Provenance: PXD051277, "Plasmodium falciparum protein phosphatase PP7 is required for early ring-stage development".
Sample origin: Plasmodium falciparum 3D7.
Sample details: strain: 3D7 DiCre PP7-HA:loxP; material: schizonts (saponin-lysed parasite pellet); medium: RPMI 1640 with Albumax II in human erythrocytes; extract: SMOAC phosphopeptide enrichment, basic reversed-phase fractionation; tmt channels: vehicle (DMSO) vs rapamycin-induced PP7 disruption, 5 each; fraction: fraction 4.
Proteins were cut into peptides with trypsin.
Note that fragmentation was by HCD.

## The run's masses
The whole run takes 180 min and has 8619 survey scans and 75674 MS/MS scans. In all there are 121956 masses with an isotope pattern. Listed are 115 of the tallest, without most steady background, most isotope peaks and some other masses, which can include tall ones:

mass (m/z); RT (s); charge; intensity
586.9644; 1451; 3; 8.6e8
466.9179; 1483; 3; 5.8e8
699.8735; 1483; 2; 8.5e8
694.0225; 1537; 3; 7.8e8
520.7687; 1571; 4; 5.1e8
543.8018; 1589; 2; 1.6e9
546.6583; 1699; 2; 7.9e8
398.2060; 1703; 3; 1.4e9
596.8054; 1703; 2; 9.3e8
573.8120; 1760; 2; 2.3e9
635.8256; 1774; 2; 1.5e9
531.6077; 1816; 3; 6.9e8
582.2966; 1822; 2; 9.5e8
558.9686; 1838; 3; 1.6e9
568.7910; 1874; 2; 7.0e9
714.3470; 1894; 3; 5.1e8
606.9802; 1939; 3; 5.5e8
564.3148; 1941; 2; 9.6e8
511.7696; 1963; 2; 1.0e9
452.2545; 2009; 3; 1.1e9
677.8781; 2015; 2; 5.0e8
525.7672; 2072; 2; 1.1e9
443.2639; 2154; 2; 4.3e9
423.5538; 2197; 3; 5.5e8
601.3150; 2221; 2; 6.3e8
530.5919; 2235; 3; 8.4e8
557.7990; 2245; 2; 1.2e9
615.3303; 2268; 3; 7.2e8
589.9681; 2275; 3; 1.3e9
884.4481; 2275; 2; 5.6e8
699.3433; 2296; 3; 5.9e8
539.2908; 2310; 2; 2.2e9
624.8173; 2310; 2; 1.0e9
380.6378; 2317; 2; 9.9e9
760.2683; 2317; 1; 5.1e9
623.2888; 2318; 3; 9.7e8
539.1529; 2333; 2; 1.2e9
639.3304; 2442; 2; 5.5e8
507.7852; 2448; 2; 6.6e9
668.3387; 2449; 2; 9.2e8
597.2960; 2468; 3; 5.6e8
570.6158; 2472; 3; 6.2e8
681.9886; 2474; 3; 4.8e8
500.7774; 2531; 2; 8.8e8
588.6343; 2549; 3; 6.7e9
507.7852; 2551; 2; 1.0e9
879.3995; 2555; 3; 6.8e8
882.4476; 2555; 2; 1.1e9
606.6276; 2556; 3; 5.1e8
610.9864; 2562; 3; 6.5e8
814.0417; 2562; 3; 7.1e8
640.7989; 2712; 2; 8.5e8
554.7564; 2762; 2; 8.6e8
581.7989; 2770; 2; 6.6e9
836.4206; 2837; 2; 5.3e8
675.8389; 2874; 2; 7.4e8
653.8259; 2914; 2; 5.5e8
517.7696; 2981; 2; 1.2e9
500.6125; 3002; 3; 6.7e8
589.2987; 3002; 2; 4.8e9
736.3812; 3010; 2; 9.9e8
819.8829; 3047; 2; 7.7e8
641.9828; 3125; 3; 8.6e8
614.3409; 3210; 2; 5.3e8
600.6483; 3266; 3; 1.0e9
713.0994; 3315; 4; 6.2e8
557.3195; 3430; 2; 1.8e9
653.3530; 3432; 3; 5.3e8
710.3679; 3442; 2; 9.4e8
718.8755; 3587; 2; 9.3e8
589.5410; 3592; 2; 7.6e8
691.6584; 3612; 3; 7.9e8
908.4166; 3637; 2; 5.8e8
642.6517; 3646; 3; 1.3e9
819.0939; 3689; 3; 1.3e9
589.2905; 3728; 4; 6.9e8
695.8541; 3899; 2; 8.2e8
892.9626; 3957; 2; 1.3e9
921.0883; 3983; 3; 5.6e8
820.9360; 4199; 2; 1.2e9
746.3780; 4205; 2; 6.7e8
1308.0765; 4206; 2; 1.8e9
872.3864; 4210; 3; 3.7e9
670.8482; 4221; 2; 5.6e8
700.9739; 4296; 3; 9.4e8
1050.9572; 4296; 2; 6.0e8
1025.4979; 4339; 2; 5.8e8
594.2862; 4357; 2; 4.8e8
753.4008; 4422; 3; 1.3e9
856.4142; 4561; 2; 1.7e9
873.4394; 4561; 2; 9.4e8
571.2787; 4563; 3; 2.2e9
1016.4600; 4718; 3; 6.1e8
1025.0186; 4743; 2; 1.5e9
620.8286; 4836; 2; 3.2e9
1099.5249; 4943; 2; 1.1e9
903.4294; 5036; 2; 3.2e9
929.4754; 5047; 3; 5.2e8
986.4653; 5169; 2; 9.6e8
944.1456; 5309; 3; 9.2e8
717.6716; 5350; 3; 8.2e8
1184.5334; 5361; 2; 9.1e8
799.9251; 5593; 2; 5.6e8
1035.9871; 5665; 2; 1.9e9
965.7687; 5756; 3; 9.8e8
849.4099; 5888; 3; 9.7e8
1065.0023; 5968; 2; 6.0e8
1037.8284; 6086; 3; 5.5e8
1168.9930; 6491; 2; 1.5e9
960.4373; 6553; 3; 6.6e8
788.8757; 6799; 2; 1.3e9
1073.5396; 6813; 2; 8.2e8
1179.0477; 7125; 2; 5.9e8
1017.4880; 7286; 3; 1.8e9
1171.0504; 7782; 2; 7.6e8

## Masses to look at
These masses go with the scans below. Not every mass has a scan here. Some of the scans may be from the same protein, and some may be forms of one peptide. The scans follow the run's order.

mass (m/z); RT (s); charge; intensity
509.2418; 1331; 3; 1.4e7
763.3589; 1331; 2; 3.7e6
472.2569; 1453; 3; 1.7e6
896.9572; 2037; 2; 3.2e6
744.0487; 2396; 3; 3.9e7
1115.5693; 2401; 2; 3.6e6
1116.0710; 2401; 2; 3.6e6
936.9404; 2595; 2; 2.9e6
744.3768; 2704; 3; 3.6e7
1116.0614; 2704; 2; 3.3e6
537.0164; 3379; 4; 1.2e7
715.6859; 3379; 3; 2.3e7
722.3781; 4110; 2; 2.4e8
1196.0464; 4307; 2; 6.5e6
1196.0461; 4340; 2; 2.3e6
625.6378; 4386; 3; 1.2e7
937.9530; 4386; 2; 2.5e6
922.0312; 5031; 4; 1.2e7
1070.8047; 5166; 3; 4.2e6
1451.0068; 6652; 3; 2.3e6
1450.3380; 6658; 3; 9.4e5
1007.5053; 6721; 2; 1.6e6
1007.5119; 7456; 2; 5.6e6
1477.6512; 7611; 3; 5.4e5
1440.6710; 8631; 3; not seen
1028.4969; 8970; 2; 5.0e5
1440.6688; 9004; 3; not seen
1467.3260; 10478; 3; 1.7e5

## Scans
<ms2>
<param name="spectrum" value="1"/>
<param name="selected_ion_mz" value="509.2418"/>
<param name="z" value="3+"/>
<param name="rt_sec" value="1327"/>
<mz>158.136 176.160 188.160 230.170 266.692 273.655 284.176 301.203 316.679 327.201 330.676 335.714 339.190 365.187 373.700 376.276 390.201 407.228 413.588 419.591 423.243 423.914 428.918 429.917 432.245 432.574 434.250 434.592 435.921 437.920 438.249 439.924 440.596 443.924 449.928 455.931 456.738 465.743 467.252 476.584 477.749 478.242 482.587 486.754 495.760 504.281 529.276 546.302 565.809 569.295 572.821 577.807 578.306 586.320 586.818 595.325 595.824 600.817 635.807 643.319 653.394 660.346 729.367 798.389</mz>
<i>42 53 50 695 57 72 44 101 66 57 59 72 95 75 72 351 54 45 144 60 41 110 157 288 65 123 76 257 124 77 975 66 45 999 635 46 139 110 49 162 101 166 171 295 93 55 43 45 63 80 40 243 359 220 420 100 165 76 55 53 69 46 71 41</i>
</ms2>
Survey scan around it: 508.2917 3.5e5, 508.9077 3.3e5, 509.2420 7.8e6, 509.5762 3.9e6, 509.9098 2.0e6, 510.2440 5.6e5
Peptide call: [+229.1629]-C[+57.0215]RNS[+79.9663]S[+79.9663]RK[+229.1629] (prob. 90%)
Protein: Pv-fam-g protein (PF3D7_1455300, Q8IKS5)
Assigned peaks: 230.17 is intact tag | 266.69 is y2(2+) | 273.66 is b2(2+) | 301.20 is y3-H3PO4(2+) | 330.68 is b3(2+) | 365.19 is b4-H3PO4(2+) | 376.28 is y1 | 390.20 is b1 | 476.58 is p-H3PO4(3+) | 529.28 is b2-NH3 | 546.30 is b2 | 643.32 is b3-NH3 | 660.35 is b3 | 729.37 is b4-H3PO4

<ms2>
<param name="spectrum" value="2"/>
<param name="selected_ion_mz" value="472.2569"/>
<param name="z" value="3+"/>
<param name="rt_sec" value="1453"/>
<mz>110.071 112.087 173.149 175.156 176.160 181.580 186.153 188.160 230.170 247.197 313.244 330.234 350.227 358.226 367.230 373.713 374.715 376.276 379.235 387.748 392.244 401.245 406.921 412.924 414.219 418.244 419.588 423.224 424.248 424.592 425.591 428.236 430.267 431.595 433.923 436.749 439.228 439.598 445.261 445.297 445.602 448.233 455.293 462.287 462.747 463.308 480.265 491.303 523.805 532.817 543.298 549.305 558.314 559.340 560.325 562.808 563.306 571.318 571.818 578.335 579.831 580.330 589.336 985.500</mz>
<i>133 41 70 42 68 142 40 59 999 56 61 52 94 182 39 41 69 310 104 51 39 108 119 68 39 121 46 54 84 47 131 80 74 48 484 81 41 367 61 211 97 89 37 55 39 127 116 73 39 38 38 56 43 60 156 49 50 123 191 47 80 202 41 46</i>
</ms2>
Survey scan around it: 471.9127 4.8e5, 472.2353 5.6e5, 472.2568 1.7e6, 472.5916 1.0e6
Peptide call: [+229.1629]-QSRRDS[+79.9663]K[+229.1629] (prob. 95%) or [+229.1629]-QS[+79.9663]RRDSK[+229.1629] (prob. 5%)
The fragments leave the site open.
Protein: Pv-fam-g protein (PF3D7_1455300, Q8IKS5)
Assigned peaks, taking the likeliest candidate: 112.09 is Imm-R-NH3 | 230.17 is intact tag | 330.23 is a1 | 358.23 is b1 | 376.28 is y1 | 379.24 is b4(2+) | 428.24 is b2-NH3 | 436.75 is b5(2+) | 439.60 is p-H3PO4(3+) | 445.26 is b2 | 445.30 is y2-H3PO4 | 560.33 is y3-H3PO4

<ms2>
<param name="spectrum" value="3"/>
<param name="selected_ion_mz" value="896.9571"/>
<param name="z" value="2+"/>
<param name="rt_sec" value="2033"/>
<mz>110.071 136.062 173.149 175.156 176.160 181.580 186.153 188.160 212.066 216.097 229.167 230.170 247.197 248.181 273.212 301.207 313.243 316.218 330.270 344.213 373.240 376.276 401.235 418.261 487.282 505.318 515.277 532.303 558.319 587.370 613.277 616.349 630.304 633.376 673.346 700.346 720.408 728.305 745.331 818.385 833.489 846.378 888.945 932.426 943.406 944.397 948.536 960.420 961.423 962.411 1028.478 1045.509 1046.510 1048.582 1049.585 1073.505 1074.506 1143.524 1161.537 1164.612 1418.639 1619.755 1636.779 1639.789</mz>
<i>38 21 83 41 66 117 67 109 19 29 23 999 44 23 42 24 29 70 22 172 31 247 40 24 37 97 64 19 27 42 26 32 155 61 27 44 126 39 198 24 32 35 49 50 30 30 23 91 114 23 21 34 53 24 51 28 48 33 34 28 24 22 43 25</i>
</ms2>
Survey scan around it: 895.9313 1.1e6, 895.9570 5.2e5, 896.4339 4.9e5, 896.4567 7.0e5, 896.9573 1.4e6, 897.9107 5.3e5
Peptide call: [+229.1629]-NGNDDTNLSQEK[+229.1629] (prob. 99%)
Protein: Pv-fam-g protein (PF3D7_1455300, Q8IKS5)
Assigned peaks: 230.17 is intact tag | 316.22 is a1 | 344.21 is b1 | 373.24 is a2 | 376.28 is y1 | 401.24 is b2 | 487.28 is a3 | 505.32 is y2 | 515.28 is b3 | 613.28 is b4-NH3 | 616.35 is y3-NH3 | 630.30 is b4 | 633.38 is y3 | 720.41 is y4 | 728.31 is b5-NH3 | 745.33 is b5 | 818.39 is a6 | 833.49 is y5 | 846.38 is b6 | 932.43 is a7 | 960.42 is b7 | 1045.51 is a8 | 1048.58 is y7 | 1073.51 is b8

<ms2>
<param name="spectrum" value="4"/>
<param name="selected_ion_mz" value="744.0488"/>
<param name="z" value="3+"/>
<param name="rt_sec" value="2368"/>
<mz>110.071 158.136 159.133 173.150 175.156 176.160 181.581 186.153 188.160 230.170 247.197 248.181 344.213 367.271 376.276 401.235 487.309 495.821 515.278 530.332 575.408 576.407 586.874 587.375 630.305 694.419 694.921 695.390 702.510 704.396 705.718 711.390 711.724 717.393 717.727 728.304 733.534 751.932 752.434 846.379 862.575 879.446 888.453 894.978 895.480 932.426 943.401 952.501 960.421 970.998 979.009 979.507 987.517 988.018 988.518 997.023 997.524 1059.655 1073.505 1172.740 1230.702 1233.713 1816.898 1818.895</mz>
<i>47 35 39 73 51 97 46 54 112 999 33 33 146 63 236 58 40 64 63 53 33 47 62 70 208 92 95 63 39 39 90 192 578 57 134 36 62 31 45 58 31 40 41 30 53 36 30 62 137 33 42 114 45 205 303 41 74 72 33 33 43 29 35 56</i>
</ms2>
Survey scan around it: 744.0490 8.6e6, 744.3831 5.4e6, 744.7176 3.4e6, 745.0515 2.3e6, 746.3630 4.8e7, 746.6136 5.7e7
Compared with scan 3, the neutral mass is about 437.22 Da heavier. The peaks in common include scan 3's b1, b2, b3, b4, b6, b7, b8 and y1.
Peptide call: [+229.1629]-NGNDDTNLS[+79.9663]QEK[+229.1629]K[+229.1629] (prob. 99%)
Protein: Pv-fam-g protein (PF3D7_1455300, Q8IKS5)
Assigned peaks: 230.17 is intact tag | 344.21 is b1 | 367.27 is y2(2+) | 376.28 is y1 | 401.24 is b2 | 487.31 is y4-NH3(2+) | 495.82 is y4(2+) | 515.28 is b3 | 530.33 is y5-H3PO4(2+) | 586.87 is y6-H3PO4(2+) | 587.38 is y6-H3PO4(2+) isotope | 630.31 is b4 | 694.42 is y8-H3PO4(2+) | 694.92 is y8-H3PO4(2+) isotope | 711.39 is p-H3PO4(3+) | 728.30 is b5-NH3 | 733.53 is y2 | 751.93 is y9-H3PO4(2+) | 752.43 is y9-H3PO4(2+) isotope | 846.38 is b6 | 862.58 is y3 | 894.98 is y12-H3PO4(2+) | 895.48 is y12-H3PO4(2+) isotope | 932.43 is a7 | 943.40 is b7-NH3 | 960.42 is b7 | 1059.66 is y5-H3PO4 | 1073.51 is b8 | 1172.74 is y6-H3PO4

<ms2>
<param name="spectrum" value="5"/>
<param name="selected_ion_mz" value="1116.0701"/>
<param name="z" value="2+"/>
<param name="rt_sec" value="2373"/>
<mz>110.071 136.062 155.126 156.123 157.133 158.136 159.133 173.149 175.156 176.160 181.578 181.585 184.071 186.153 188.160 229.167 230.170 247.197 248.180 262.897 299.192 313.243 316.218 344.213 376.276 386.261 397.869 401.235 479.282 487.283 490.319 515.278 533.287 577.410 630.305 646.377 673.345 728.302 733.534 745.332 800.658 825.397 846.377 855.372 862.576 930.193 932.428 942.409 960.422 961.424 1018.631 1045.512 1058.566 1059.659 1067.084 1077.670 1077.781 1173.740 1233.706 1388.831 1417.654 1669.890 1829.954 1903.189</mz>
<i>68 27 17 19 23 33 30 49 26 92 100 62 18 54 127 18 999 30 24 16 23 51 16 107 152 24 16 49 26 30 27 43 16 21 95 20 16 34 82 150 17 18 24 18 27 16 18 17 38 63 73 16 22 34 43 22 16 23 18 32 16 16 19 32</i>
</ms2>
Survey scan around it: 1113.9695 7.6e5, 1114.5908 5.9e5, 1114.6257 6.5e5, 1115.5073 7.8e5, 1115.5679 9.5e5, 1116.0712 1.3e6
Peptide call: [+229.1629]-NGNDDTNLS[+79.9663]QEK[+229.1629]K[+229.1629] isolated at M+1 (prob. 98%)
Protein: Pv-fam-g protein (PF3D7_1455300, Q8IKS5)
Assigned peaks: 230.17 is intact tag | 316.22 is a1 | 344.21 is b1 | 376.28 is y1 | 401.24 is b2 | 487.28 is a3 | 515.28 is b3 | 630.31 is b4 | 728.30 is b5-NH3 | 733.53 is y2 | 745.33 is b5 | 846.38 is b6 | 862.58 is y3 | 932.43 is a7 | 942.41 is b7-H2O | 960.42 is b7 | 961.42 is b7 isotope | 1059.66 is y5-H3PO4

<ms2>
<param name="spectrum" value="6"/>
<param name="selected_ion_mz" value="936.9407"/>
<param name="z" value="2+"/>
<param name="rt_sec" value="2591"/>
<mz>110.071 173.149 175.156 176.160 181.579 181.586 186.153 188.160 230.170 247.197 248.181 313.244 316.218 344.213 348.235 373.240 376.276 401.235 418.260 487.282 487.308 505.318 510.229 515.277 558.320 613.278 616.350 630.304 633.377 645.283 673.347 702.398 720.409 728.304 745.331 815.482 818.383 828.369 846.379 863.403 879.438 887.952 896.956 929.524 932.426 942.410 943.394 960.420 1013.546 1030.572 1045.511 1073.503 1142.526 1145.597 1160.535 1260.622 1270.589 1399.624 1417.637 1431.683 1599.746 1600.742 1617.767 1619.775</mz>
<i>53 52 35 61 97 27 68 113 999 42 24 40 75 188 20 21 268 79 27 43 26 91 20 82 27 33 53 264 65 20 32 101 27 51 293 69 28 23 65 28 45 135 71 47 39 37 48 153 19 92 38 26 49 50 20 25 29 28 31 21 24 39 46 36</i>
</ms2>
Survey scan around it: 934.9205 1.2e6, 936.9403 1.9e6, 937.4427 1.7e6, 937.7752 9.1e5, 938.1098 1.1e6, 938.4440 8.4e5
Relative to scan 3, this peptide measures about 79.97 Da heavier. The peaks in common include scan 3's b4, b5, b6, b7, b8, y1, y2 and y3.
Peptide call: [+229.1629]-NGNDDTNLS[+79.9663]QEK[+229.1629] (prob. 99%)
Protein: Pv-fam-g protein (PF3D7_1455300, Q8IKS5)
Assigned peaks: 230.17 is intact tag | 316.22 is a1 | 344.21 is b1 | 373.24 is a2 | 376.28 is y1 | 401.24 is b2 | 487.28 is a3 | 487.31 is y2-H2O | 505.32 is y2 | 515.28 is b3 | 613.28 is b4-NH3 | 616.35 is y3-NH3 | 630.30 is b4 | 633.38 is y3 | 702.40 is y4-H3PO4 | 728.30 is b5-NH3 | 745.33 is b5 | 815.48 is y5-H3PO4 | 818.38 is a6 | 828.37 is b6-H2O | 846.38 is b6 | 887.95 is p-H3PO4(2+) | 929.52 is y6-H3PO4 | 932.43 is a7 | 942.41 is b7-H2O | 943.39 is b7-NH3 | 960.42 is b7 | 1030.57 is y7-H3PO4 | 1045.51 is a8 | 1073.50 is b8 | 1142.53 is b9-H3PO4 | 1145.60 is y8-H3PO4 | 1260.62 is y9-H3PO4 | 1270.59 is b10-H3PO4 | 1399.62 is b11-H3PO4 | 1431.68 is y11-H3PO4

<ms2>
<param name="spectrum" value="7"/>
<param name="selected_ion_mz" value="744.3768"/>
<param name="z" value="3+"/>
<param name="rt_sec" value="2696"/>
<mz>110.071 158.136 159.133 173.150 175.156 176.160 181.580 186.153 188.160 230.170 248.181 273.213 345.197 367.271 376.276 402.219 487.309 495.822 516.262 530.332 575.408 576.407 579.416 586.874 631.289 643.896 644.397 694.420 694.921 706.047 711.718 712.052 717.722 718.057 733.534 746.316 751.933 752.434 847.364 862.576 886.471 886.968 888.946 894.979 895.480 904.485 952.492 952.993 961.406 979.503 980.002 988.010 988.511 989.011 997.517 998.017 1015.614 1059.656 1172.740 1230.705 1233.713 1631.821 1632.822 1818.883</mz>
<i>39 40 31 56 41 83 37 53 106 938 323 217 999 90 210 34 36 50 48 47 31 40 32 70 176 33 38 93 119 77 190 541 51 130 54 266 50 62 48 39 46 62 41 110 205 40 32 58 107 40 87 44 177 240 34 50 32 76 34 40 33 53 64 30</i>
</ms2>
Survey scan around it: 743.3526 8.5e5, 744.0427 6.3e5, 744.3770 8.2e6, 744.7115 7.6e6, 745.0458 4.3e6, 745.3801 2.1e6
Relative to scan 4, the neutral mass is about 0.98 Da heavier. Recurring here: that scan's y1, y2, y2(2+), y3 and y4(2+). Moved by the same mass: that scan's b1 to 345.20, b2 to 402.22, b3 to 516.26, b4 to 631.29.
Peptide call: [+229.1629]-N[+0.9840]GNDDT[+79.9663]NLSQEK[+229.1629]K[+229.1629] (prob. 85%)
Protein: Pv-fam-g protein (PF3D7_1455300, Q8IKS5)
Assigned peaks: 230.17 is intact tag | 345.20 is b1 | 367.27 is y2(2+) | 376.28 is y1 | 402.22 is b2 | 487.31 is y4-NH3(2+) | 495.82 is y4(2+) | 516.26 is b3 | 530.33 is y5-H2O(2+) | 586.87 is y6-H2O(2+) | 631.29 is b4 | 643.90 is y7-H2O(2+) | 644.40 is y7-H2O(2+) isotope | 694.42 is y8-H3PO4(2+) | 694.92 is y8-H3PO4(2+) isotope | 711.72 is p-H3PO4(3+) | 733.53 is y2 | 746.32 is b5 | 751.93 is y9-H3PO4(2+) | 752.43 is y9-H3PO4(2+) isotope | 862.58 is y3 | 894.98 is y12-H3PO4(2+) | 895.48 is y12-H3PO4(2+) isotope | 1059.66 is y5-H2O | 1172.74 is y6-H2O

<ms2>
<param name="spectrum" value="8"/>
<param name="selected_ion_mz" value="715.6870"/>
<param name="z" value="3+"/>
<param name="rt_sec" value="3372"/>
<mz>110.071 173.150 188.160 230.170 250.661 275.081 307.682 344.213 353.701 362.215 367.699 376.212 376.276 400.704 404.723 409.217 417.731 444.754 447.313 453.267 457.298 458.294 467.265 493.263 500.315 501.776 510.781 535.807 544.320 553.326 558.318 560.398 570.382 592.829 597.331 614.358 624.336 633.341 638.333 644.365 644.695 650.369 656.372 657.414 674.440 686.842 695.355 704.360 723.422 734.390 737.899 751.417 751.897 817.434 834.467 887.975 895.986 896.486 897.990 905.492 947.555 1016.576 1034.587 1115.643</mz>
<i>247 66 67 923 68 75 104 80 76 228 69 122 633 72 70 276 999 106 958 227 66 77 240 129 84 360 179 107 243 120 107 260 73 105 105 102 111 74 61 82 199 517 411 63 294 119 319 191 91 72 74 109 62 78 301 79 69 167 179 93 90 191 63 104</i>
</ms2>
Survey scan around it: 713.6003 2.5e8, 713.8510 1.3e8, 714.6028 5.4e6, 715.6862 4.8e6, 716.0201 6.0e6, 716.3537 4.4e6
Peptide call: [+229.1629]-NRNHT[+79.9663]VS[+79.9663]LC[+57.0215]NIAK[+229.1629] (prob. 99%)
Protein: Pv-fam-g protein (PF3D7_1455300, Q8IKS5)
Assigned peaks: 110.07 is Imm-H | 230.17 is intact tag | 250.66 is b2(2+) | 275.08 is internal-C[+57.0215]N | 307.68 is b3(2+) | 344.21 is b1 | 367.70 is b4-NH3(2+) | 376.21 is b4(2+) | 376.28 is y1 | 447.31 is y2 | 467.27 is b6-H3PO4(2+) | 500.32 is b2 | 560.40 is y3 | 597.33 is b3-NH3 | 614.36 is b3 | 657.41 is y4-NH3 | 674.44 is y4 | 723.42 is a4 | 734.39 is b4-NH3 | 751.42 is b4 | 834.47 is y5 | 947.56 is y6 | 1016.58 is y7-H3PO4 | 1115.64 is y8-H3PO4

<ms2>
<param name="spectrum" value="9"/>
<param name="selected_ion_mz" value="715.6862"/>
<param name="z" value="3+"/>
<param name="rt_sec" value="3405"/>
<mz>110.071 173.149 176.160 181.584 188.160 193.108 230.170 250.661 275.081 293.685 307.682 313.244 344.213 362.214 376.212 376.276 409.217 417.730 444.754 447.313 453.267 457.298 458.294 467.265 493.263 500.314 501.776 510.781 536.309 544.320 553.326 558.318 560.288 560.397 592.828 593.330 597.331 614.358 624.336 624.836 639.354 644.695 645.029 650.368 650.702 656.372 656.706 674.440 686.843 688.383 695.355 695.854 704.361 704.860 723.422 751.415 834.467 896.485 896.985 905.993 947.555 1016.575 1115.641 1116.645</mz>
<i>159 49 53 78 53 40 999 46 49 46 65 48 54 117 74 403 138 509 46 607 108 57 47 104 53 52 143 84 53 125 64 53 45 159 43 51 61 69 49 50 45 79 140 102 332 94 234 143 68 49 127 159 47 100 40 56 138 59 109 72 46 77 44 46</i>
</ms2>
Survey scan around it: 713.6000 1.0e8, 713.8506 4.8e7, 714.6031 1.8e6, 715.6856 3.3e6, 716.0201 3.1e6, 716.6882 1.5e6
The same precursor as scan 8. Shared peaks include that scan's b4, b4(2+), y1, y2, y3, y4, y5 and y6.
Peptide call: [+229.1629]-NRNHT[+79.9663]VS[+79.9663]LC[+57.0215]NIAK[+229.1629] (prob. 99%)
Protein: Pv-fam-g protein (PF3D7_1455300, Q8IKS5)
Assigned peaks: 110.07 is Imm-H | 230.17 is intact tag | 250.66 is b2(2+) | 307.68 is b3(2+) | 344.21 is b1 | 376.21 is b4(2+) | 376.28 is y1 | 417.73 is b5-H3PO4(2+) | 447.31 is y2 | 467.27 is b6-H3PO4(2+) | 500.31 is b2 | 560.40 is y3 | 597.33 is b3-NH3 | 614.36 is b3 | 674.44 is y4 | 723.42 is a4 | 751.42 is b4 | 834.47 is y5 | 947.56 is y6 | 1016.58 is y7-H3PO4 | 1115.64 is y8-H3PO4 | 1116.65 is y8-H3PO4 isotope

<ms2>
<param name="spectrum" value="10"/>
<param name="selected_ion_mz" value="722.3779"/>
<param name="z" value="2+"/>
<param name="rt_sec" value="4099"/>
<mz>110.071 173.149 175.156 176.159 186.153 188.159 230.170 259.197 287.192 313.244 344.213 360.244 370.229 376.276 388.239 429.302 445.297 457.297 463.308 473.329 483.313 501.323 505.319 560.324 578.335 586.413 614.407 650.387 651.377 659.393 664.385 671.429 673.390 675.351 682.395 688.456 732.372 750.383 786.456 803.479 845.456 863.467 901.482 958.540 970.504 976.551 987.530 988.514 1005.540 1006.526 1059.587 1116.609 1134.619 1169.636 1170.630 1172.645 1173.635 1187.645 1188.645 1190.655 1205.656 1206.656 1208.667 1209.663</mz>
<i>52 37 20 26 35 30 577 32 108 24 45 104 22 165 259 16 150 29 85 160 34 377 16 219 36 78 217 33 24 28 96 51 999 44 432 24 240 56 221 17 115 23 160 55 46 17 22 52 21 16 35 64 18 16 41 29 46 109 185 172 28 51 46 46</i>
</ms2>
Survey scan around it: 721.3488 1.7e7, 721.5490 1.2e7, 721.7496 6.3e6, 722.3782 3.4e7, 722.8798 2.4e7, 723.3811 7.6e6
Peptide call: [+229.1629]-GTLIGDDS[+79.9663]K[+229.1629] (prob. 99%)
Protein: DNA topoisomerase 2 (PF3D7_1433500, Q8ILC8)
Assigned peaks: 230.17 is intact tag | 259.20 is a1 | 287.19 is b1 | 360.24 is a2 | 370.23 is b2-H2O | 376.28 is y1 | 388.24 is b2 | 445.30 is y2-H3PO4 | 473.33 is a3 | 483.31 is b3-H2O | 501.32 is b3 | 560.32 is y3-H3PO4 | 586.41 is a4 | 614.41 is b4 | 671.43 is b5 | 673.39 is p-H3PO4(2+) | 675.35 is y4-H3PO4 | 732.37 is y5-H3PO4 | 786.46 is b6 | 845.46 is y6-H3PO4 | 901.48 is b7 | 958.54 is y7-H3PO4 | 970.50 is b8-H3PO4 | 1059.59 is y8-H3PO4

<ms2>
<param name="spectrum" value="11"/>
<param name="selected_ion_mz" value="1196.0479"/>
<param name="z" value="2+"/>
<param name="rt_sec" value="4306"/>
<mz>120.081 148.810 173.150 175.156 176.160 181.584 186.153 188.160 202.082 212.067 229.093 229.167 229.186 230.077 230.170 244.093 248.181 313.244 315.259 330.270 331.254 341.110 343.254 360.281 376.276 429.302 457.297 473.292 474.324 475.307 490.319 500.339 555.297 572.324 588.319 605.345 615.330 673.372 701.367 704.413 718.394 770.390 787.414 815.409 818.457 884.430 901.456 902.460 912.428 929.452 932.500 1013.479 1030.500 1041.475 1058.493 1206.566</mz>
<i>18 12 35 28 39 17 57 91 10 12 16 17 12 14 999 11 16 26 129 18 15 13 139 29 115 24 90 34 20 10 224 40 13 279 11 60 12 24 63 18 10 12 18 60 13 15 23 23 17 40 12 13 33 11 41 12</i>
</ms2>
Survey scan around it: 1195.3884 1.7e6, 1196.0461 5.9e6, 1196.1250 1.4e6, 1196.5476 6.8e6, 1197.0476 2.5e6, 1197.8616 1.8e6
Peptide call: [+229.1629]-LNDENNEFS[+79.9663]SNNVDNK[+229.1629] (prob. 55%) or [+229.1629]-LNDENNEFSS[+79.9663]NNVDNK[+229.1629] (prob. 40%)
The fragments leave the site open.
Protein: DNA topoisomerase 2 (PF3D7_1433500, Q8ILC8)
Assigned peaks, taking the likeliest candidate: 120.08 is Imm-F | 202.08 is internal-SN | 229.09 is internal-NN | 230.08 is internal-ND | 230.17 is intact tag | 244.09 is internal-EN | 315.26 is a1 | 343.25 is b1 | 376.28 is y1 | 429.30 is a2 | 457.30 is b2 | 473.29 is y2-NH3 | 490.32 is y2 | 555.30 is b3-NH3 | 572.32 is b3 | 588.32 is y3-NH3 | 605.35 is y3 | 673.37 is a4 | 701.37 is b4 | 704.41 is y4 | 787.41 is a5 | 815.41 is b5 | 818.46 is y5 | 901.46 is a6 | 902.46 is a6 isotope | 912.43 is b6-NH3 | 929.45 is b6 | 932.50 is y6 | 1030.50 is a7 | 1041.48 is b7-NH3 | 1058.49 is b7

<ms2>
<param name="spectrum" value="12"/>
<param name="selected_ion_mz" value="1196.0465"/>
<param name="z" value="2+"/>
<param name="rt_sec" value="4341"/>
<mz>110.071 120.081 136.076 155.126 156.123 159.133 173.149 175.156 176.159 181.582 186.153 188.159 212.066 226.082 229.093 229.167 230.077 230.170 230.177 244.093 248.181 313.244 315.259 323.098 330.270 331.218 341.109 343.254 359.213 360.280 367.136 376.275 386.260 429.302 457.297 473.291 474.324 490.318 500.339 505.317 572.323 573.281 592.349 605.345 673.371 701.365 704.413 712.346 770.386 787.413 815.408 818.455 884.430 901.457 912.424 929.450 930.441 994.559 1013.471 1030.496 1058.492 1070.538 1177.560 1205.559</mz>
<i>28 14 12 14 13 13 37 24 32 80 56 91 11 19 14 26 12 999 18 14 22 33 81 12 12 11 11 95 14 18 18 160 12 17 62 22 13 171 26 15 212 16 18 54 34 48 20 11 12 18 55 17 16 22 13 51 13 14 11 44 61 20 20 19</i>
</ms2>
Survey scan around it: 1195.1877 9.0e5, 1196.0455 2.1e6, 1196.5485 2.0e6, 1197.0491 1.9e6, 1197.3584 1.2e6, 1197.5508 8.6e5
Peptide call: [+229.1629]-LNDENNEFSS[+79.9663]NNVDNK[+229.1629] (prob. 50%) or [+229.1629]-LNDENNEFS[+79.9663]SNNVDNK[+229.1629] (prob. 50%)
The fragments leave the site open.
Protein: DNA topoisomerase 2 (PF3D7_1433500, Q8ILC8)
Assigned peaks, taking the likeliest candidate: 120.08 is Imm-F | 230.17 is intact tag | 315.26 is a1 | 343.25 is b1 | 376.28 is y1 | 429.30 is a2 | 457.30 is b2 | 473.29 is y2-NH3 | 490.32 is y2 | 572.32 is b3 | 605.35 is y3 | 673.37 is a4 | 701.37 is b4 | 704.41 is y4 | 787.41 is a5 | 815.41 is b5 | 818.46 is y5 | 901.46 is a6 | 912.42 is b6-NH3 | 929.45 is b6 | 1030.50 is a7 | 1058.49 is b7 | 1177.56 is a8 | 1205.56 is b8

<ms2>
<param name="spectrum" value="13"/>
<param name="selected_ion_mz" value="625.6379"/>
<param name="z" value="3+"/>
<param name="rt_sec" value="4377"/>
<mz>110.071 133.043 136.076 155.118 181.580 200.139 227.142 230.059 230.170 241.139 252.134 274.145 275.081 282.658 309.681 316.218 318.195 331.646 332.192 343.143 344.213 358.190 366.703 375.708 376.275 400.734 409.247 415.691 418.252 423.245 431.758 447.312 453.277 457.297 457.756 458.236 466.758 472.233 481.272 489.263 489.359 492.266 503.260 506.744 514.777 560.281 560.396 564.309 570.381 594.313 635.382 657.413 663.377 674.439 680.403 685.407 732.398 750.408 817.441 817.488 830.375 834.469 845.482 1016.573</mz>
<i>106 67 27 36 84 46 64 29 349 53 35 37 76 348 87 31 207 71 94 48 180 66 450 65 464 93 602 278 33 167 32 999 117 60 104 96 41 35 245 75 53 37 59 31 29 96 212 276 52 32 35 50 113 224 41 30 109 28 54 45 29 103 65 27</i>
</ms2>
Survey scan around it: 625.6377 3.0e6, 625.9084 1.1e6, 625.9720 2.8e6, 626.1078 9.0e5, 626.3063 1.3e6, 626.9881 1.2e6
Compared with scan 9, the neutral mass is about 270.14 Da lighter. The peaks in common include that scan's b1, y1, y2, y3, y4 and y5. Moved by the same mass, divided by the ion's charge: scan 9's b4 to 481.27 (b2 here), b4(2+) to 241.14 (b2(2+) here).
Peptide call: [+229.1629]-NHT[+79.9663]VS[+79.9663]LC[+57.0215]NIAK[+229.1629] (prob. 99%)
Protein: Pv-fam-g protein (PF3D7_1455300, Q8IKS5)
Assigned peaks: 110.07 is Imm-H | 133.04 is Imm-C(cam) | 230.17 is intact tag | 241.14 is b2(2+) | 275.08 is internal-C[+57.0215]N | 282.66 is b3-H3PO4(2+) | 316.22 is a1 | 331.65 is b3(2+) | 332.19 is b4-H3PO4(2+) | 344.21 is b1 | 376.28 is y1 | 415.69 is b5-H3PO4(2+) | 447.31 is y2 | 453.28 is a2 | 472.23 is b6-H3PO4(2+) | 481.27 is b2 | 560.40 is y3 | 564.31 is b3-H3PO4 | 657.41 is y4-NH3 | 663.38 is b4-H3PO4 | 674.44 is y4 | 817.44 is y5-NH3 | 830.38 is b5-H3PO4 | 834.47 is y5 | 1016.57 is y7-H3PO4

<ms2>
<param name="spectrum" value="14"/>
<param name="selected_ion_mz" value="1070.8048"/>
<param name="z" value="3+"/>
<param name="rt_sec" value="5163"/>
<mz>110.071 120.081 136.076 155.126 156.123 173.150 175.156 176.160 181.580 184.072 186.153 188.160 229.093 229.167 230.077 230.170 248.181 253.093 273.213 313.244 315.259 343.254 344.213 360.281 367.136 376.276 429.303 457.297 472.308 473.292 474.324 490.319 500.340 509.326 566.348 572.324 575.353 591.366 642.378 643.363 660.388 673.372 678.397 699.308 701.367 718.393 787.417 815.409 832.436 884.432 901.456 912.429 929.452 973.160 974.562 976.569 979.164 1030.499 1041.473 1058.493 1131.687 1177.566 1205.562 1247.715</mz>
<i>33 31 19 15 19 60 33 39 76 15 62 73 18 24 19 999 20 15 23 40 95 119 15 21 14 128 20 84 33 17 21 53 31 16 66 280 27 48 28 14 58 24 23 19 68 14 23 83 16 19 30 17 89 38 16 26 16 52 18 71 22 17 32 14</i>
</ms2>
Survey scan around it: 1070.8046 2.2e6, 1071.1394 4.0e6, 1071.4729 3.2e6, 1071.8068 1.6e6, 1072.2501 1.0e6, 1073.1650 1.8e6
Peptide call: no reliable match

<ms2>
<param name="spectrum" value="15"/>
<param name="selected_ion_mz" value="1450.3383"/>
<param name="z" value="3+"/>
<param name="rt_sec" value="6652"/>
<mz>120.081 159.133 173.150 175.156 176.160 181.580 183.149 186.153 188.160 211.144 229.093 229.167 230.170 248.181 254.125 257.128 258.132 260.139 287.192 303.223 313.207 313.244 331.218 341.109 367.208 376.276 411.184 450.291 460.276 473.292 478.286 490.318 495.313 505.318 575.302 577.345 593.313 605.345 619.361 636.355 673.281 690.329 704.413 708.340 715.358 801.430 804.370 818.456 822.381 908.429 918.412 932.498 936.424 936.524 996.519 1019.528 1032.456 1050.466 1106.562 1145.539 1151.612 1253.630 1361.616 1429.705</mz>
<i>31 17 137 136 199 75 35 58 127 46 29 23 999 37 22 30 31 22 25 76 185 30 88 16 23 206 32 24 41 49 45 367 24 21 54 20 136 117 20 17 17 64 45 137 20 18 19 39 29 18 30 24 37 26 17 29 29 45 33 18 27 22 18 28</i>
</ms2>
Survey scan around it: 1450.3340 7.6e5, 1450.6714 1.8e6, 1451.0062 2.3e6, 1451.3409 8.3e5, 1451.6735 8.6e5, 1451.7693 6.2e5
Peptide call: [+229.1629]-TFDDNNNLT[+79.9663]DNTPLINRLNDENNEFSSNNVDNK[+229.1629] (prob. 75%) or [+229.1629]-TFDDNNNLTDNT[+79.9663]PLINRLNDENNEFSSNNVDNK[+229.1629] (prob. 20%)
The fragments leave the site open.
Protein: DNA topoisomerase 2 (PF3D7_1433500, Q8ILC8)
Assigned peaks, taking the likeliest candidate: 120.08 is Imm-F | 183.15 is internal-PL-CO | 211.14 is internal-PL | 229.09 is internal-NN | 230.17 is intact tag | 303.22 is a1 | 331.22 is b1 | 376.28 is y1 | 450.29 is a2 | 460.28 is b2-H2O | 473.29 is y2-NH3 | 478.29 is b2 | 490.32 is y2 | 575.30 is b3-H2O | 593.31 is b3 | 605.35 is y3 | 690.33 is b4-H2O | 704.41 is y4 | 708.34 is b4 | 801.43 is y5-NH3 | 804.37 is b5-H2O | 818.46 is y5 | 822.38 is b5 | 908.43 is a6 | 918.41 is b6-H2O | 932.50 is y6 | 936.42 is b6 | 1019.53 is y7 | 1032.46 is b7-H2O | 1050.47 is b7 | 1106.56 is y8 | 1145.54 is b8-H2O | 1253.63 is y9 | 1361.62 is b10-H3PO4

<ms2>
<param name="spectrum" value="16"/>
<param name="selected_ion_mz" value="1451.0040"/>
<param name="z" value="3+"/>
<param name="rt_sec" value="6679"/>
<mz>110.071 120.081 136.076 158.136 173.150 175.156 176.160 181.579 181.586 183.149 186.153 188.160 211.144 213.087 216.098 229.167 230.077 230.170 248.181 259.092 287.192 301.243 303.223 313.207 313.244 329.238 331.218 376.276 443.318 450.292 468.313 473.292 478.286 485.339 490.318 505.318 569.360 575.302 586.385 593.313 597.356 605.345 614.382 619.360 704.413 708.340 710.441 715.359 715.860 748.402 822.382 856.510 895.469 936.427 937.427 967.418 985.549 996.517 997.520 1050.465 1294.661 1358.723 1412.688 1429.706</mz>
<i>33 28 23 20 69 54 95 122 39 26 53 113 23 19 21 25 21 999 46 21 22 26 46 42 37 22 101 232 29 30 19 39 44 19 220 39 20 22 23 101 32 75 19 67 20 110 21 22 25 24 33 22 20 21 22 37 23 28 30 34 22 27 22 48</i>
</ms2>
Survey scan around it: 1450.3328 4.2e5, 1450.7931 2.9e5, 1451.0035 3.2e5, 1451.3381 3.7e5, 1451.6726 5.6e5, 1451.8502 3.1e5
Peptide call: [+229.1629]-TFDDNNNLTDNTPLINRLNDENNEFSS[+79.9663]NNVDNK[+229.1629] isolated at M+2 (prob. 20%) or [+229.1629]-TFDDNNNLTDNT[+79.9663]PLINRLNDENNEFSSNNVDNK[+229.1629] isolated at M+2 (prob. 20%) or [+229.1629]-TFDDNNNLTDNTPLINRLNDENNEFS[+79.9663]SNNVDNK[+229.1629] isolated at M+2 (prob. 20%) or [+229.1629]-TFDDNNNLT[+79.9663]DNTPLINRLNDENNEFSSNNVDNK[+229.1629] isolated at M+2 (prob. 10%)
The fragments leave the site open.
Protein: DNA topoisomerase 2 (PF3D7_1433500, Q8ILC8), if the peptide is right
Assigned peaks, taking the likeliest candidate: 120.08 is Imm-F | 230.17 is intact tag | 303.22 is a1 | 331.22 is b1 | 376.28 is y1 | 450.29 is a2 | 473.29 is y2-NH3 | 478.29 is b2 | 490.32 is y2 | 575.30 is b3-H2O | 593.31 is b3 | 605.35 is y3 | 704.41 is y4 | 708.34 is b4 | 822.38 is b5 | 936.43 is b6 | 937.43 is b6 isotope | 1050.47 is b7

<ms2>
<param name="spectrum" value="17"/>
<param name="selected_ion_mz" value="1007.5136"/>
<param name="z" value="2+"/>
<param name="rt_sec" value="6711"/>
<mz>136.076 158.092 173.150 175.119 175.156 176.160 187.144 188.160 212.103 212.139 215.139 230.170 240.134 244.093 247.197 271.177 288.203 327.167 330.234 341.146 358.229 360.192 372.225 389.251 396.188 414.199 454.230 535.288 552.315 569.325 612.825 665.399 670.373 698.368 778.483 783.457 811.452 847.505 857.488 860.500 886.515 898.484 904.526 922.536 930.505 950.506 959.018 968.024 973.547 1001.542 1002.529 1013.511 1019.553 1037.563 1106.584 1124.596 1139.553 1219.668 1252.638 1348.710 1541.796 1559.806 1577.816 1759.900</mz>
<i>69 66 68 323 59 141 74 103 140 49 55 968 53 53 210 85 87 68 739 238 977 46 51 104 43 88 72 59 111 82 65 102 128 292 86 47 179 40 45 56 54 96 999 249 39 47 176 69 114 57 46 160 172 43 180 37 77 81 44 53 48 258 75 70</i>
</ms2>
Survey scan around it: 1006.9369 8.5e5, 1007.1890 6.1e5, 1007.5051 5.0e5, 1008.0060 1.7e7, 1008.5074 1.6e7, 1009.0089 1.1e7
Peptide call: [+229.1629]-QPNEIS[+79.9663]NGSILYTLR (prob. 90%) or [+229.1629]-QPNEISNGS[+79.9663]ILYTLR (prob. 5%)
The fragments leave the site open.
Protein: Pv-fam-g protein (PF3D7_1455300, Q8IKS5)
Assigned peaks, taking the likeliest candidate: 136.08 is Imm-Y | 158.09 is y1-NH3 | 175.12 is y1 | 187.14 is internal-TL-CO | 212.10 is internal-PN | 215.14 is internal-TL | 230.17 is intact tag | 244.09 is internal-NE | 271.18 is y2-NH3 | 288.20 is y2 | 330.23 is a1 | 341.15 is internal-PNE | 358.23 is b1 | 372.23 is y3-NH3 | 389.25 is y3 | 454.23 is internal-PNEI | 535.29 is y4-NH3 | 552.32 is y4 | 569.33 is b3 | 665.40 is y5 | 670.37 is a4 | 698.37 is b4 | 778.48 is y6 | 783.46 is a5 | 811.45 is b5 | 847.51 is y7-H2O | 904.53 is y8-H2O | 922.54 is y8 | 1019.55 is y9-NH3

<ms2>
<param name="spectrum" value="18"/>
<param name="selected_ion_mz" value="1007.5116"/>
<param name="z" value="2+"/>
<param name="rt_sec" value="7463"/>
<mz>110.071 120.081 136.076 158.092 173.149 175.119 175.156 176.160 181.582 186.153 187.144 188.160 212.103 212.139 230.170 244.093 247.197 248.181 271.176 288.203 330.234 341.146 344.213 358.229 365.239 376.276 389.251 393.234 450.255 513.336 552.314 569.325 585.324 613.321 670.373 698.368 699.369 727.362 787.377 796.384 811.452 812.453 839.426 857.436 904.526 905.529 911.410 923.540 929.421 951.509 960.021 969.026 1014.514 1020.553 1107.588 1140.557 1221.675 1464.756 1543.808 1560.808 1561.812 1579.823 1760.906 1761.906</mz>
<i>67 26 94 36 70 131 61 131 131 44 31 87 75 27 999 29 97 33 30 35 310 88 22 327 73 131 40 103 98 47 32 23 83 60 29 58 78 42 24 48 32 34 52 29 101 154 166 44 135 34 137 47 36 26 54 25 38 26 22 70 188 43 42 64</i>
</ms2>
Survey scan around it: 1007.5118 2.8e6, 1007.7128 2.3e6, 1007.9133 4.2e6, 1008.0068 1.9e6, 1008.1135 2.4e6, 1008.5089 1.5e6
The same precursor as scan 17, but 13 min later. A modification may sit on another residue here, which would move the fragments between the two sites. The peaks in common include scan 17's b1, b3, b4, b5, y1, y2, y3 and y4.
Peptide call: [+229.1629]-QPNEISNGS[+79.9663]ILYTLR (prob. 80%) or [+229.1629]-QPNEIS[+79.9663]NGSILYTLR (prob. 20%)
The fragments leave the site open.
Protein: Pv-fam-g protein (PF3D7_1455300, Q8IKS5)
Assigned peaks, taking the likeliest candidate: 136.08 is Imm-Y | 158.09 is y1-NH3 | 175.12 is y1 | 230.17 is intact tag | 271.18 is y2-NH3 | 288.20 is y2 | 330.23 is a1 | 341.15 is internal-PNE | 358.23 is b1 | 389.25 is y3 | 552.31 is y4 | 569.33 is b3 | 670.37 is a4 | 698.37 is b4 | 811.45 is b5 | 904.53 is y8-H3PO4

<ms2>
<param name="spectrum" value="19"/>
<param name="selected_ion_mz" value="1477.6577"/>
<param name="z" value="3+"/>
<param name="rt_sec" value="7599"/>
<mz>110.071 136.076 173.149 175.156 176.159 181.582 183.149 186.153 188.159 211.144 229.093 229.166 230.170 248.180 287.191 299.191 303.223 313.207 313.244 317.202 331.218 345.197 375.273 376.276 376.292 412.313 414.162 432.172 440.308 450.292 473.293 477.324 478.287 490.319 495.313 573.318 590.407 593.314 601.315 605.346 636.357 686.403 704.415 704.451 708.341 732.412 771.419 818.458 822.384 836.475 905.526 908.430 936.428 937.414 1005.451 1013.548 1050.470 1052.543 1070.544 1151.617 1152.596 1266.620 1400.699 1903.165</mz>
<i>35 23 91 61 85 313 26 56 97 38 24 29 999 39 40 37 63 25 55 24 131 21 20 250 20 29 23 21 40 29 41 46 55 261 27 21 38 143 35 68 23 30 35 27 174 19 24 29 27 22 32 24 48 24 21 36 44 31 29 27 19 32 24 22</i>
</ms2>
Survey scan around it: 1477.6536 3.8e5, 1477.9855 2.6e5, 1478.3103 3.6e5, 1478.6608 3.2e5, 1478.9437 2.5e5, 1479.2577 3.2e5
Peptide call: [+229.1629]-TFDDNNNLTDNT[+79.9663]PLINRLNDENNEFS[+79.9663]SNNVDNK[+229.1629] isolated at M+2 (prob. 10%) or [+229.1629]-TFDDNNNLTDNT[+79.9663]PLINRLNDENNEFSS[+79.9663]NNVDNK[+229.1629] isolated at M+2 (prob. 10%) or [+229.1629]-TFDDNNNLTDNTPLINRLNDENNEFS[+79.9663]S[+79.9663]NNVDNK[+229.1629] isolated at M+2 (prob. 10%) or [+229.1629]-TFDDNNNLT[+79.9663]DNT[+79.9663]PLINRLNDENNEFSSNNVDNK[+229.1629] isolated at M+2 (prob. 10%)
The fragments leave the site open.
Protein: DNA topoisomerase 2 (PF3D7_1433500, Q8ILC8), if the peptide is right
Assigned peaks, taking the likeliest candidate: 230.17 is intact tag | 303.22 is a1 | 331.22 is b1 | 376.28 is y1 | 450.29 is a2 | 473.29 is y2-NH3 | 478.29 is b2 | 490.32 is y2 | 593.31 is b3 | 605.35 is y3 | 686.40 is y4-H2O | 704.42 is y4 | 708.34 is b4 | 818.46 is y5 | 822.38 is b5 | 908.43 is a6 | 936.43 is b6 | 1050.47 is b7

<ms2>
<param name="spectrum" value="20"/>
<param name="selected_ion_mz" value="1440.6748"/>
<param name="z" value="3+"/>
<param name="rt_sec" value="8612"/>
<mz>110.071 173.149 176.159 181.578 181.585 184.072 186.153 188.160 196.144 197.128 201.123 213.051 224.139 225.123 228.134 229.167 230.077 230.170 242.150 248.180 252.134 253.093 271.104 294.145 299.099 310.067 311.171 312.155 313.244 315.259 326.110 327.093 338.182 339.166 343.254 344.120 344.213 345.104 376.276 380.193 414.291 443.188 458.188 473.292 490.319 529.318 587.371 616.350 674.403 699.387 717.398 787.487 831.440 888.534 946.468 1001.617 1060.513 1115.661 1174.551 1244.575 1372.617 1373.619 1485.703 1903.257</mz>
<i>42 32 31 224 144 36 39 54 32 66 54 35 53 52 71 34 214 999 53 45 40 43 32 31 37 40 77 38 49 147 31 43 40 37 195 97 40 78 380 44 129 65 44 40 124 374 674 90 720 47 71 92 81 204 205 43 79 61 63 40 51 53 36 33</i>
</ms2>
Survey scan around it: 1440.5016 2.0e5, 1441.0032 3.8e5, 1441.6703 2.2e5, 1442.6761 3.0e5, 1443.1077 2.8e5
Peptide call: [+229.1629]-IADSTNDNNS[+79.9663]ELNSS[+79.9663]IQINDNVNDDINITISPNK[+229.1629] (prob. 45%) or [+229.1629]-IADSTNDNNS[+79.9663]ELNS[+79.9663]SIQINDNVNDDINITISPNK[+229.1629] (prob. 45%) or [+229.1629]-IADSTNDNNSELNS[+79.9663]S[+79.9663]IQINDNVNDDINITISPNK[+229.1629] (prob. 10%)
The fragments leave the site open.
Protein: DNA topoisomerase 2 (PF3D7_1433500, Q8ILC8)
Assigned peaks, taking the likeliest candidate: 201.12 is internal-IS | 228.13 is internal-LN | 230.08 is internal-ND | 230.17 is intact tag | 242.15 is internal-IQ | 315.26 is a1 | 343.25 is b1 | 344.12 is internal-NDN | 345.10 is internal-NDD | 376.28 is y1 | 414.29 is b2 | 443.19 is internal-NDNV | 458.19 is internal-NDDI | 473.29 is y2-NH3 | 490.32 is y2 | 529.32 is b3 | 587.37 is y3 | 616.35 is b4 | 674.40 is y4 | 699.39 is b5-H2O | 717.40 is b5 | 787.49 is y5 | 831.44 is b6 | 888.53 is y6 | 946.47 is b7 | 1001.62 is y7 | 1060.51 is b8 | 1115.66 is y8 | 1174.55 is b9 | 1372.62 is b11-H3PO4 | 1373.62 is b11-H3PO4 isotope | 1485.70 is b12-H3PO4

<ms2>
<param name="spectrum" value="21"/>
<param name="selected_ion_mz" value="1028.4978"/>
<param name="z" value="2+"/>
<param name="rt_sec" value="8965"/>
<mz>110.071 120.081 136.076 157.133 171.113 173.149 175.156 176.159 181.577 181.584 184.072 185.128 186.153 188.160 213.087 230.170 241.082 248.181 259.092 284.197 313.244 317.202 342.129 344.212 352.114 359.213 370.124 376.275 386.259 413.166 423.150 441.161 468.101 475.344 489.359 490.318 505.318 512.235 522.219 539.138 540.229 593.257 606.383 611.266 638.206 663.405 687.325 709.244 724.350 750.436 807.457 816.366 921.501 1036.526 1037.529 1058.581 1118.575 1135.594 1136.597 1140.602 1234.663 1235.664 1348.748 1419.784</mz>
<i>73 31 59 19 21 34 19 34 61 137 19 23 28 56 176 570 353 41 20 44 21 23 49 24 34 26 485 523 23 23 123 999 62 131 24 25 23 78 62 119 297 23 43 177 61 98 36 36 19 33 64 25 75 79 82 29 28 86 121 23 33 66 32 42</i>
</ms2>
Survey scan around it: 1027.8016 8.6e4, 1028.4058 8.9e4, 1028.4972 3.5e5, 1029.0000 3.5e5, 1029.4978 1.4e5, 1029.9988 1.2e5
Peptide call: [+42.0106]-S[+79.9663]EEAVALVVDNGSGMVK[+229.1629] (prob. 99%)
Protein: Actin-2 (ACT2, Q8ILW9)
Assigned peaks: 157.13 is internal-AL-CO | 171.11 is internal-AV | 185.13 is internal-AL | 230.17 is intact tag | 241.08 is b2-H3PO4 | 259.09 is internal-EE | 284.20 is internal-VAL | 370.12 is b3-H3PO4 | 376.28 is y1 | 441.16 is b4-H3PO4 | 468.10 is b3 | 475.34 is y2 | 539.14 is b4 | 540.23 is b5-H3PO4 | 606.38 is y3 | 611.27 is b6-H3PO4 | 638.21 is b5 | 663.41 is y4 | 709.24 is b6 | 724.35 is b7-H3PO4 | 750.44 is y5 | 807.46 is y6 | 921.50 is y7 | 1036.53 is y8 | 1037.53 is y8 isotope | 1118.58 is y9-NH3 | 1135.59 is y9 | 1136.60 is y9 isotope | 1234.66 is y10

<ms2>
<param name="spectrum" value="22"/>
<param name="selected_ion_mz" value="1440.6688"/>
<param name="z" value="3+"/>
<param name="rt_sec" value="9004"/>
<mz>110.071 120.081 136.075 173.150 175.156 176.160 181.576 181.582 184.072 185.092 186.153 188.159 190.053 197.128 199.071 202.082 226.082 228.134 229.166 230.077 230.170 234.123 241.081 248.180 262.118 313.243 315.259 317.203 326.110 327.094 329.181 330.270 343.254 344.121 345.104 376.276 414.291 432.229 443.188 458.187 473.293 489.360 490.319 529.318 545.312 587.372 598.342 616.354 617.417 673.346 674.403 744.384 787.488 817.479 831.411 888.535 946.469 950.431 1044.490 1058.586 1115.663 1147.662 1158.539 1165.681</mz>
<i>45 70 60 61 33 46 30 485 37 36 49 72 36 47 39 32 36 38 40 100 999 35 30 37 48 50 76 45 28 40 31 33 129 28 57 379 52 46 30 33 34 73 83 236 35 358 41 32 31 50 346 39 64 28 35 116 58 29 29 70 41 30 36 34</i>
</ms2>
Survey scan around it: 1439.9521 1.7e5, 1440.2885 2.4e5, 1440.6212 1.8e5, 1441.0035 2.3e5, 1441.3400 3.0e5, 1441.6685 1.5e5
Peptide call: [+229.1629]-IADSTNDNNS[+79.9663]ELNSS[+79.9663]IQINDNVNDDINITISPNK[+229.1629] (prob. 30%) or [+229.1629]-IADSTNDNNS[+79.9663]ELNS[+79.9663]SIQINDNVNDDINITISPNK[+229.1629] (prob. 30%) or [+229.1629]-IADSTNDNNSELNS[+79.9663]S[+79.9663]IQINDNVNDDINITISPNK[+229.1629] (prob. 25%)
The fragments leave the site open.
Protein: DNA topoisomerase 2 (PF3D7_1433500, Q8ILC8)
Assigned peaks, taking the likeliest candidate: 230.17 is intact tag | 315.26 is a1 | 329.18 is internal-NIT | 343.25 is b1 | 344.12 is internal-NDN | 345.10 is internal-NDD | 376.28 is y1 | 414.29 is b2 | 443.19 is internal-NDNV | 458.19 is internal-NDDI | 473.29 is y2-NH3 | 490.32 is y2 | 529.32 is b3 | 587.37 is y3 | 598.34 is b4-H2O | 616.35 is b4 | 674.40 is y4 | 787.49 is y5 | 888.54 is y6 | 946.47 is b7 | 1115.66 is y8

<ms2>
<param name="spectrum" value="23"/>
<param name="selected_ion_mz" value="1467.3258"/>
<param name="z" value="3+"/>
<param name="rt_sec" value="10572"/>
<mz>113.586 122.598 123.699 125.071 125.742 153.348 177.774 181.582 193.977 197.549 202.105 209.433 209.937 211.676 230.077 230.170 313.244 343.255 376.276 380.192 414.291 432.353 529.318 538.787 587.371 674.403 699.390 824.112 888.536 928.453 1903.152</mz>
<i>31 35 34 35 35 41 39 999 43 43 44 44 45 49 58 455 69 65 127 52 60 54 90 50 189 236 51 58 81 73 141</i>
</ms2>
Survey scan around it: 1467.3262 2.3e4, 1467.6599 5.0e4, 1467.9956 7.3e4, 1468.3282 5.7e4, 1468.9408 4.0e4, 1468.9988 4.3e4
Peptide call: [+229.1629]-IADS[+79.9663]TNDNNS[+79.9663]ELNSS[+79.9663]IQINDNVNDDINITISPNK[+229.1629] (prob. 15%) or [+229.1629]-IADS[+79.9663]TNDNNSELNS[+79.9663]S[+79.9663]IQINDNVNDDINITISPNK[+229.1629] (prob. 15%) or [+229.1629]-IADS[+79.9663]TNDNNS[+79.9663]ELNS[+79.9663]SIQINDNVNDDINITISPNK[+229.1629] (prob. 15%) or [+229.1629]-IADST[+79.9663]NDNNS[+79.9663]ELNSS[+79.9663]IQINDNVNDDINITISPNK[+229.1629] (prob. 10%)
The fragments leave the site open.
Protein: DNA topoisomerase 2 (PF3D7_1433500, Q8ILC8), if the peptide is right
Assigned peaks, taking the likeliest candidate: 230.17 is intact tag | 343.26 is b1 | 376.28 is y1 | 414.29 is b2 | 529.32 is b3 | 587.37 is y3 | 674.40 is y4 | 699.39 is b5-H3PO4 | 888.54 is y6 | 928.45 is b7-H3PO4

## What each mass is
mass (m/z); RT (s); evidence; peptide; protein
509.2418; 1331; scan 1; [+229.1629]-C[+57.0215]RNS[+79.9663]S[+79.9663]RK[+229.1629]; Pv-fam-g protein (Q8IKS5)
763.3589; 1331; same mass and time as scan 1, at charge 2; [+229.1629]-C[+57.0215]RNS[+79.9663]S[+79.9663]RK[+229.1629]; Pv-fam-g protein (Q8IKS5)
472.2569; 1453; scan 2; [+229.1629]-QSRRDS[+79.9663]K[+229.1629] (site uncertain); Pv-fam-g protein (Q8IKS5)
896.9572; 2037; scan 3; [+229.1629]-NGNDDTNLSQEK[+229.1629]; Pv-fam-g protein (Q8IKS5)
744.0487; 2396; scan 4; [+229.1629]-NGNDDTNLS[+79.9663]QEK[+229.1629]K[+229.1629]; Pv-fam-g protein (Q8IKS5)
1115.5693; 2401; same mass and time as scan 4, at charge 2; [+229.1629]-NGNDDTNLS[+79.9663]QEK[+229.1629]K[+229.1629]; Pv-fam-g protein (Q8IKS5)
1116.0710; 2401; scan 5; [+229.1629]-NGNDDTNLS[+79.9663]QEK[+229.1629]K[+229.1629] isolated at M+1; Pv-fam-g protein (Q8IKS5)
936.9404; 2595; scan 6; [+229.1629]-NGNDDTNLS[+79.9663]QEK[+229.1629]; Pv-fam-g protein (Q8IKS5)
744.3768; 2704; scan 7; [+229.1629]-N[+0.9840]GNDDT[+79.9663]NLSQEK[+229.1629]K[+229.1629]; Pv-fam-g protein (Q8IKS5)
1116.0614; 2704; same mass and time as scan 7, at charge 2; [+229.1629]-N[+0.9840]GNDDT[+79.9663]NLSQEK[+229.1629]K[+229.1629]; Pv-fam-g protein (Q8IKS5)
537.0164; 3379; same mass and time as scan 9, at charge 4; [+229.1629]-NRNHT[+79.9663]VS[+79.9663]LC[+57.0215]NIAK[+229.1629]; Pv-fam-g protein (Q8IKS5)
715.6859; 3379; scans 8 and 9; [+229.1629]-NRNHT[+79.9663]VS[+79.9663]LC[+57.0215]NIAK[+229.1629]; Pv-fam-g protein (Q8IKS5)
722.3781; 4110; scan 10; [+229.1629]-GTLIGDDS[+79.9663]K[+229.1629]; DNA topoisomerase 2 (Q8ILC8)
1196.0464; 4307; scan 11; [+229.1629]-LNDENNEFS[+79.9663]SNNVDNK[+229.1629] (site uncertain); DNA topoisomerase 2 (Q8ILC8)
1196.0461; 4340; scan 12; [+229.1629]-LNDENNEFSS[+79.9663]NNVDNK[+229.1629] (site uncertain); DNA topoisomerase 2 (Q8ILC8)
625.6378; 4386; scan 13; [+229.1629]-NHT[+79.9663]VS[+79.9663]LC[+57.0215]NIAK[+229.1629]; Pv-fam-g protein (Q8IKS5)
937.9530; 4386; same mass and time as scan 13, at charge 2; [+229.1629]-NHT[+79.9663]VS[+79.9663]LC[+57.0215]NIAK[+229.1629]; Pv-fam-g protein (Q8IKS5)
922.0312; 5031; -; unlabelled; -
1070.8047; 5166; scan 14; unlabelled; -
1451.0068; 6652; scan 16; [+229.1629]-TFDDNNNLTDNTPLINRLNDENNEFSS[+79.9663]NNVDNK[+229.1629] isolated at M+2 (only a guess); DNA topoisomerase 2 (Q8ILC8), if the peptide is right
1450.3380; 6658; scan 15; [+229.1629]-TFDDNNNLT[+79.9663]DNTPLINRLNDENNEFSSNNVDNK[+229.1629] (site uncertain); DNA topoisomerase 2 (Q8ILC8)
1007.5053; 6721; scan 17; [+229.1629]-QPNEIS[+79.9663]NGSILYTLR (site uncertain); Pv-fam-g protein (Q8IKS5)
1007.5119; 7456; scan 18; [+229.1629]-QPNEISNGS[+79.9663]ILYTLR (site uncertain); Pv-fam-g protein (Q8IKS5)
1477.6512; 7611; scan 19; [+229.1629]-TFDDNNNLTDNT[+79.9663]PLINRLNDENNEFS[+79.9663]SNNVDNK[+229.1629] isolated at M+2 (only a guess); DNA topoisomerase 2 (Q8ILC8), if the peptide is right
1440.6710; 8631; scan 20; [+229.1629]-IADSTNDNNS[+79.9663]ELNSS[+79.9663]IQINDNVNDDINITISPNK[+229.1629] (site uncertain); DNA topoisomerase 2 (Q8ILC8)
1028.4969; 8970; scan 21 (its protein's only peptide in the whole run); [+42.0106]-S[+79.9663]EEAVALVVDNGSGMVK[+229.1629]; ACT2 (rests on one peptide)
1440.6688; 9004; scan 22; [+229.1629]-IADSTNDNNS[+79.9663]ELNSS[+79.9663]IQINDNVNDDINITISPNK[+229.1629] (site uncertain); DNA topoisomerase 2 (Q8ILC8)
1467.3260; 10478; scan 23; [+229.1629]-IADS[+79.9663]TNDNNS[+79.9663]ELNSS[+79.9663]IQINDNVNDDINITISPNK[+229.1629] (only a guess); DNA topoisomerase 2 (Q8ILC8), if the peptide is right

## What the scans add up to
- Scans 1, 2, 3, 4, 5, 6, 7, 8, 9, 13, 17 and 18: 7 peptides of Pv-fam-g protein (PF3D7_1455300, Q8IKS5). These scans cover residues 4-10, 52-64, 70-82, 96-102 and 128-142 of its 610 residues.
- Scans 10, 11, 12, 15, 20 and 22: 4 peptides of DNA topoisomerase 2 (PF3D7_1433500, Q8ILC8). These scans cover residues 1300-1332, 1345-1378 and 1436-1444 of its 1472 residues. Scans 16, 19 and 23 may belong here too.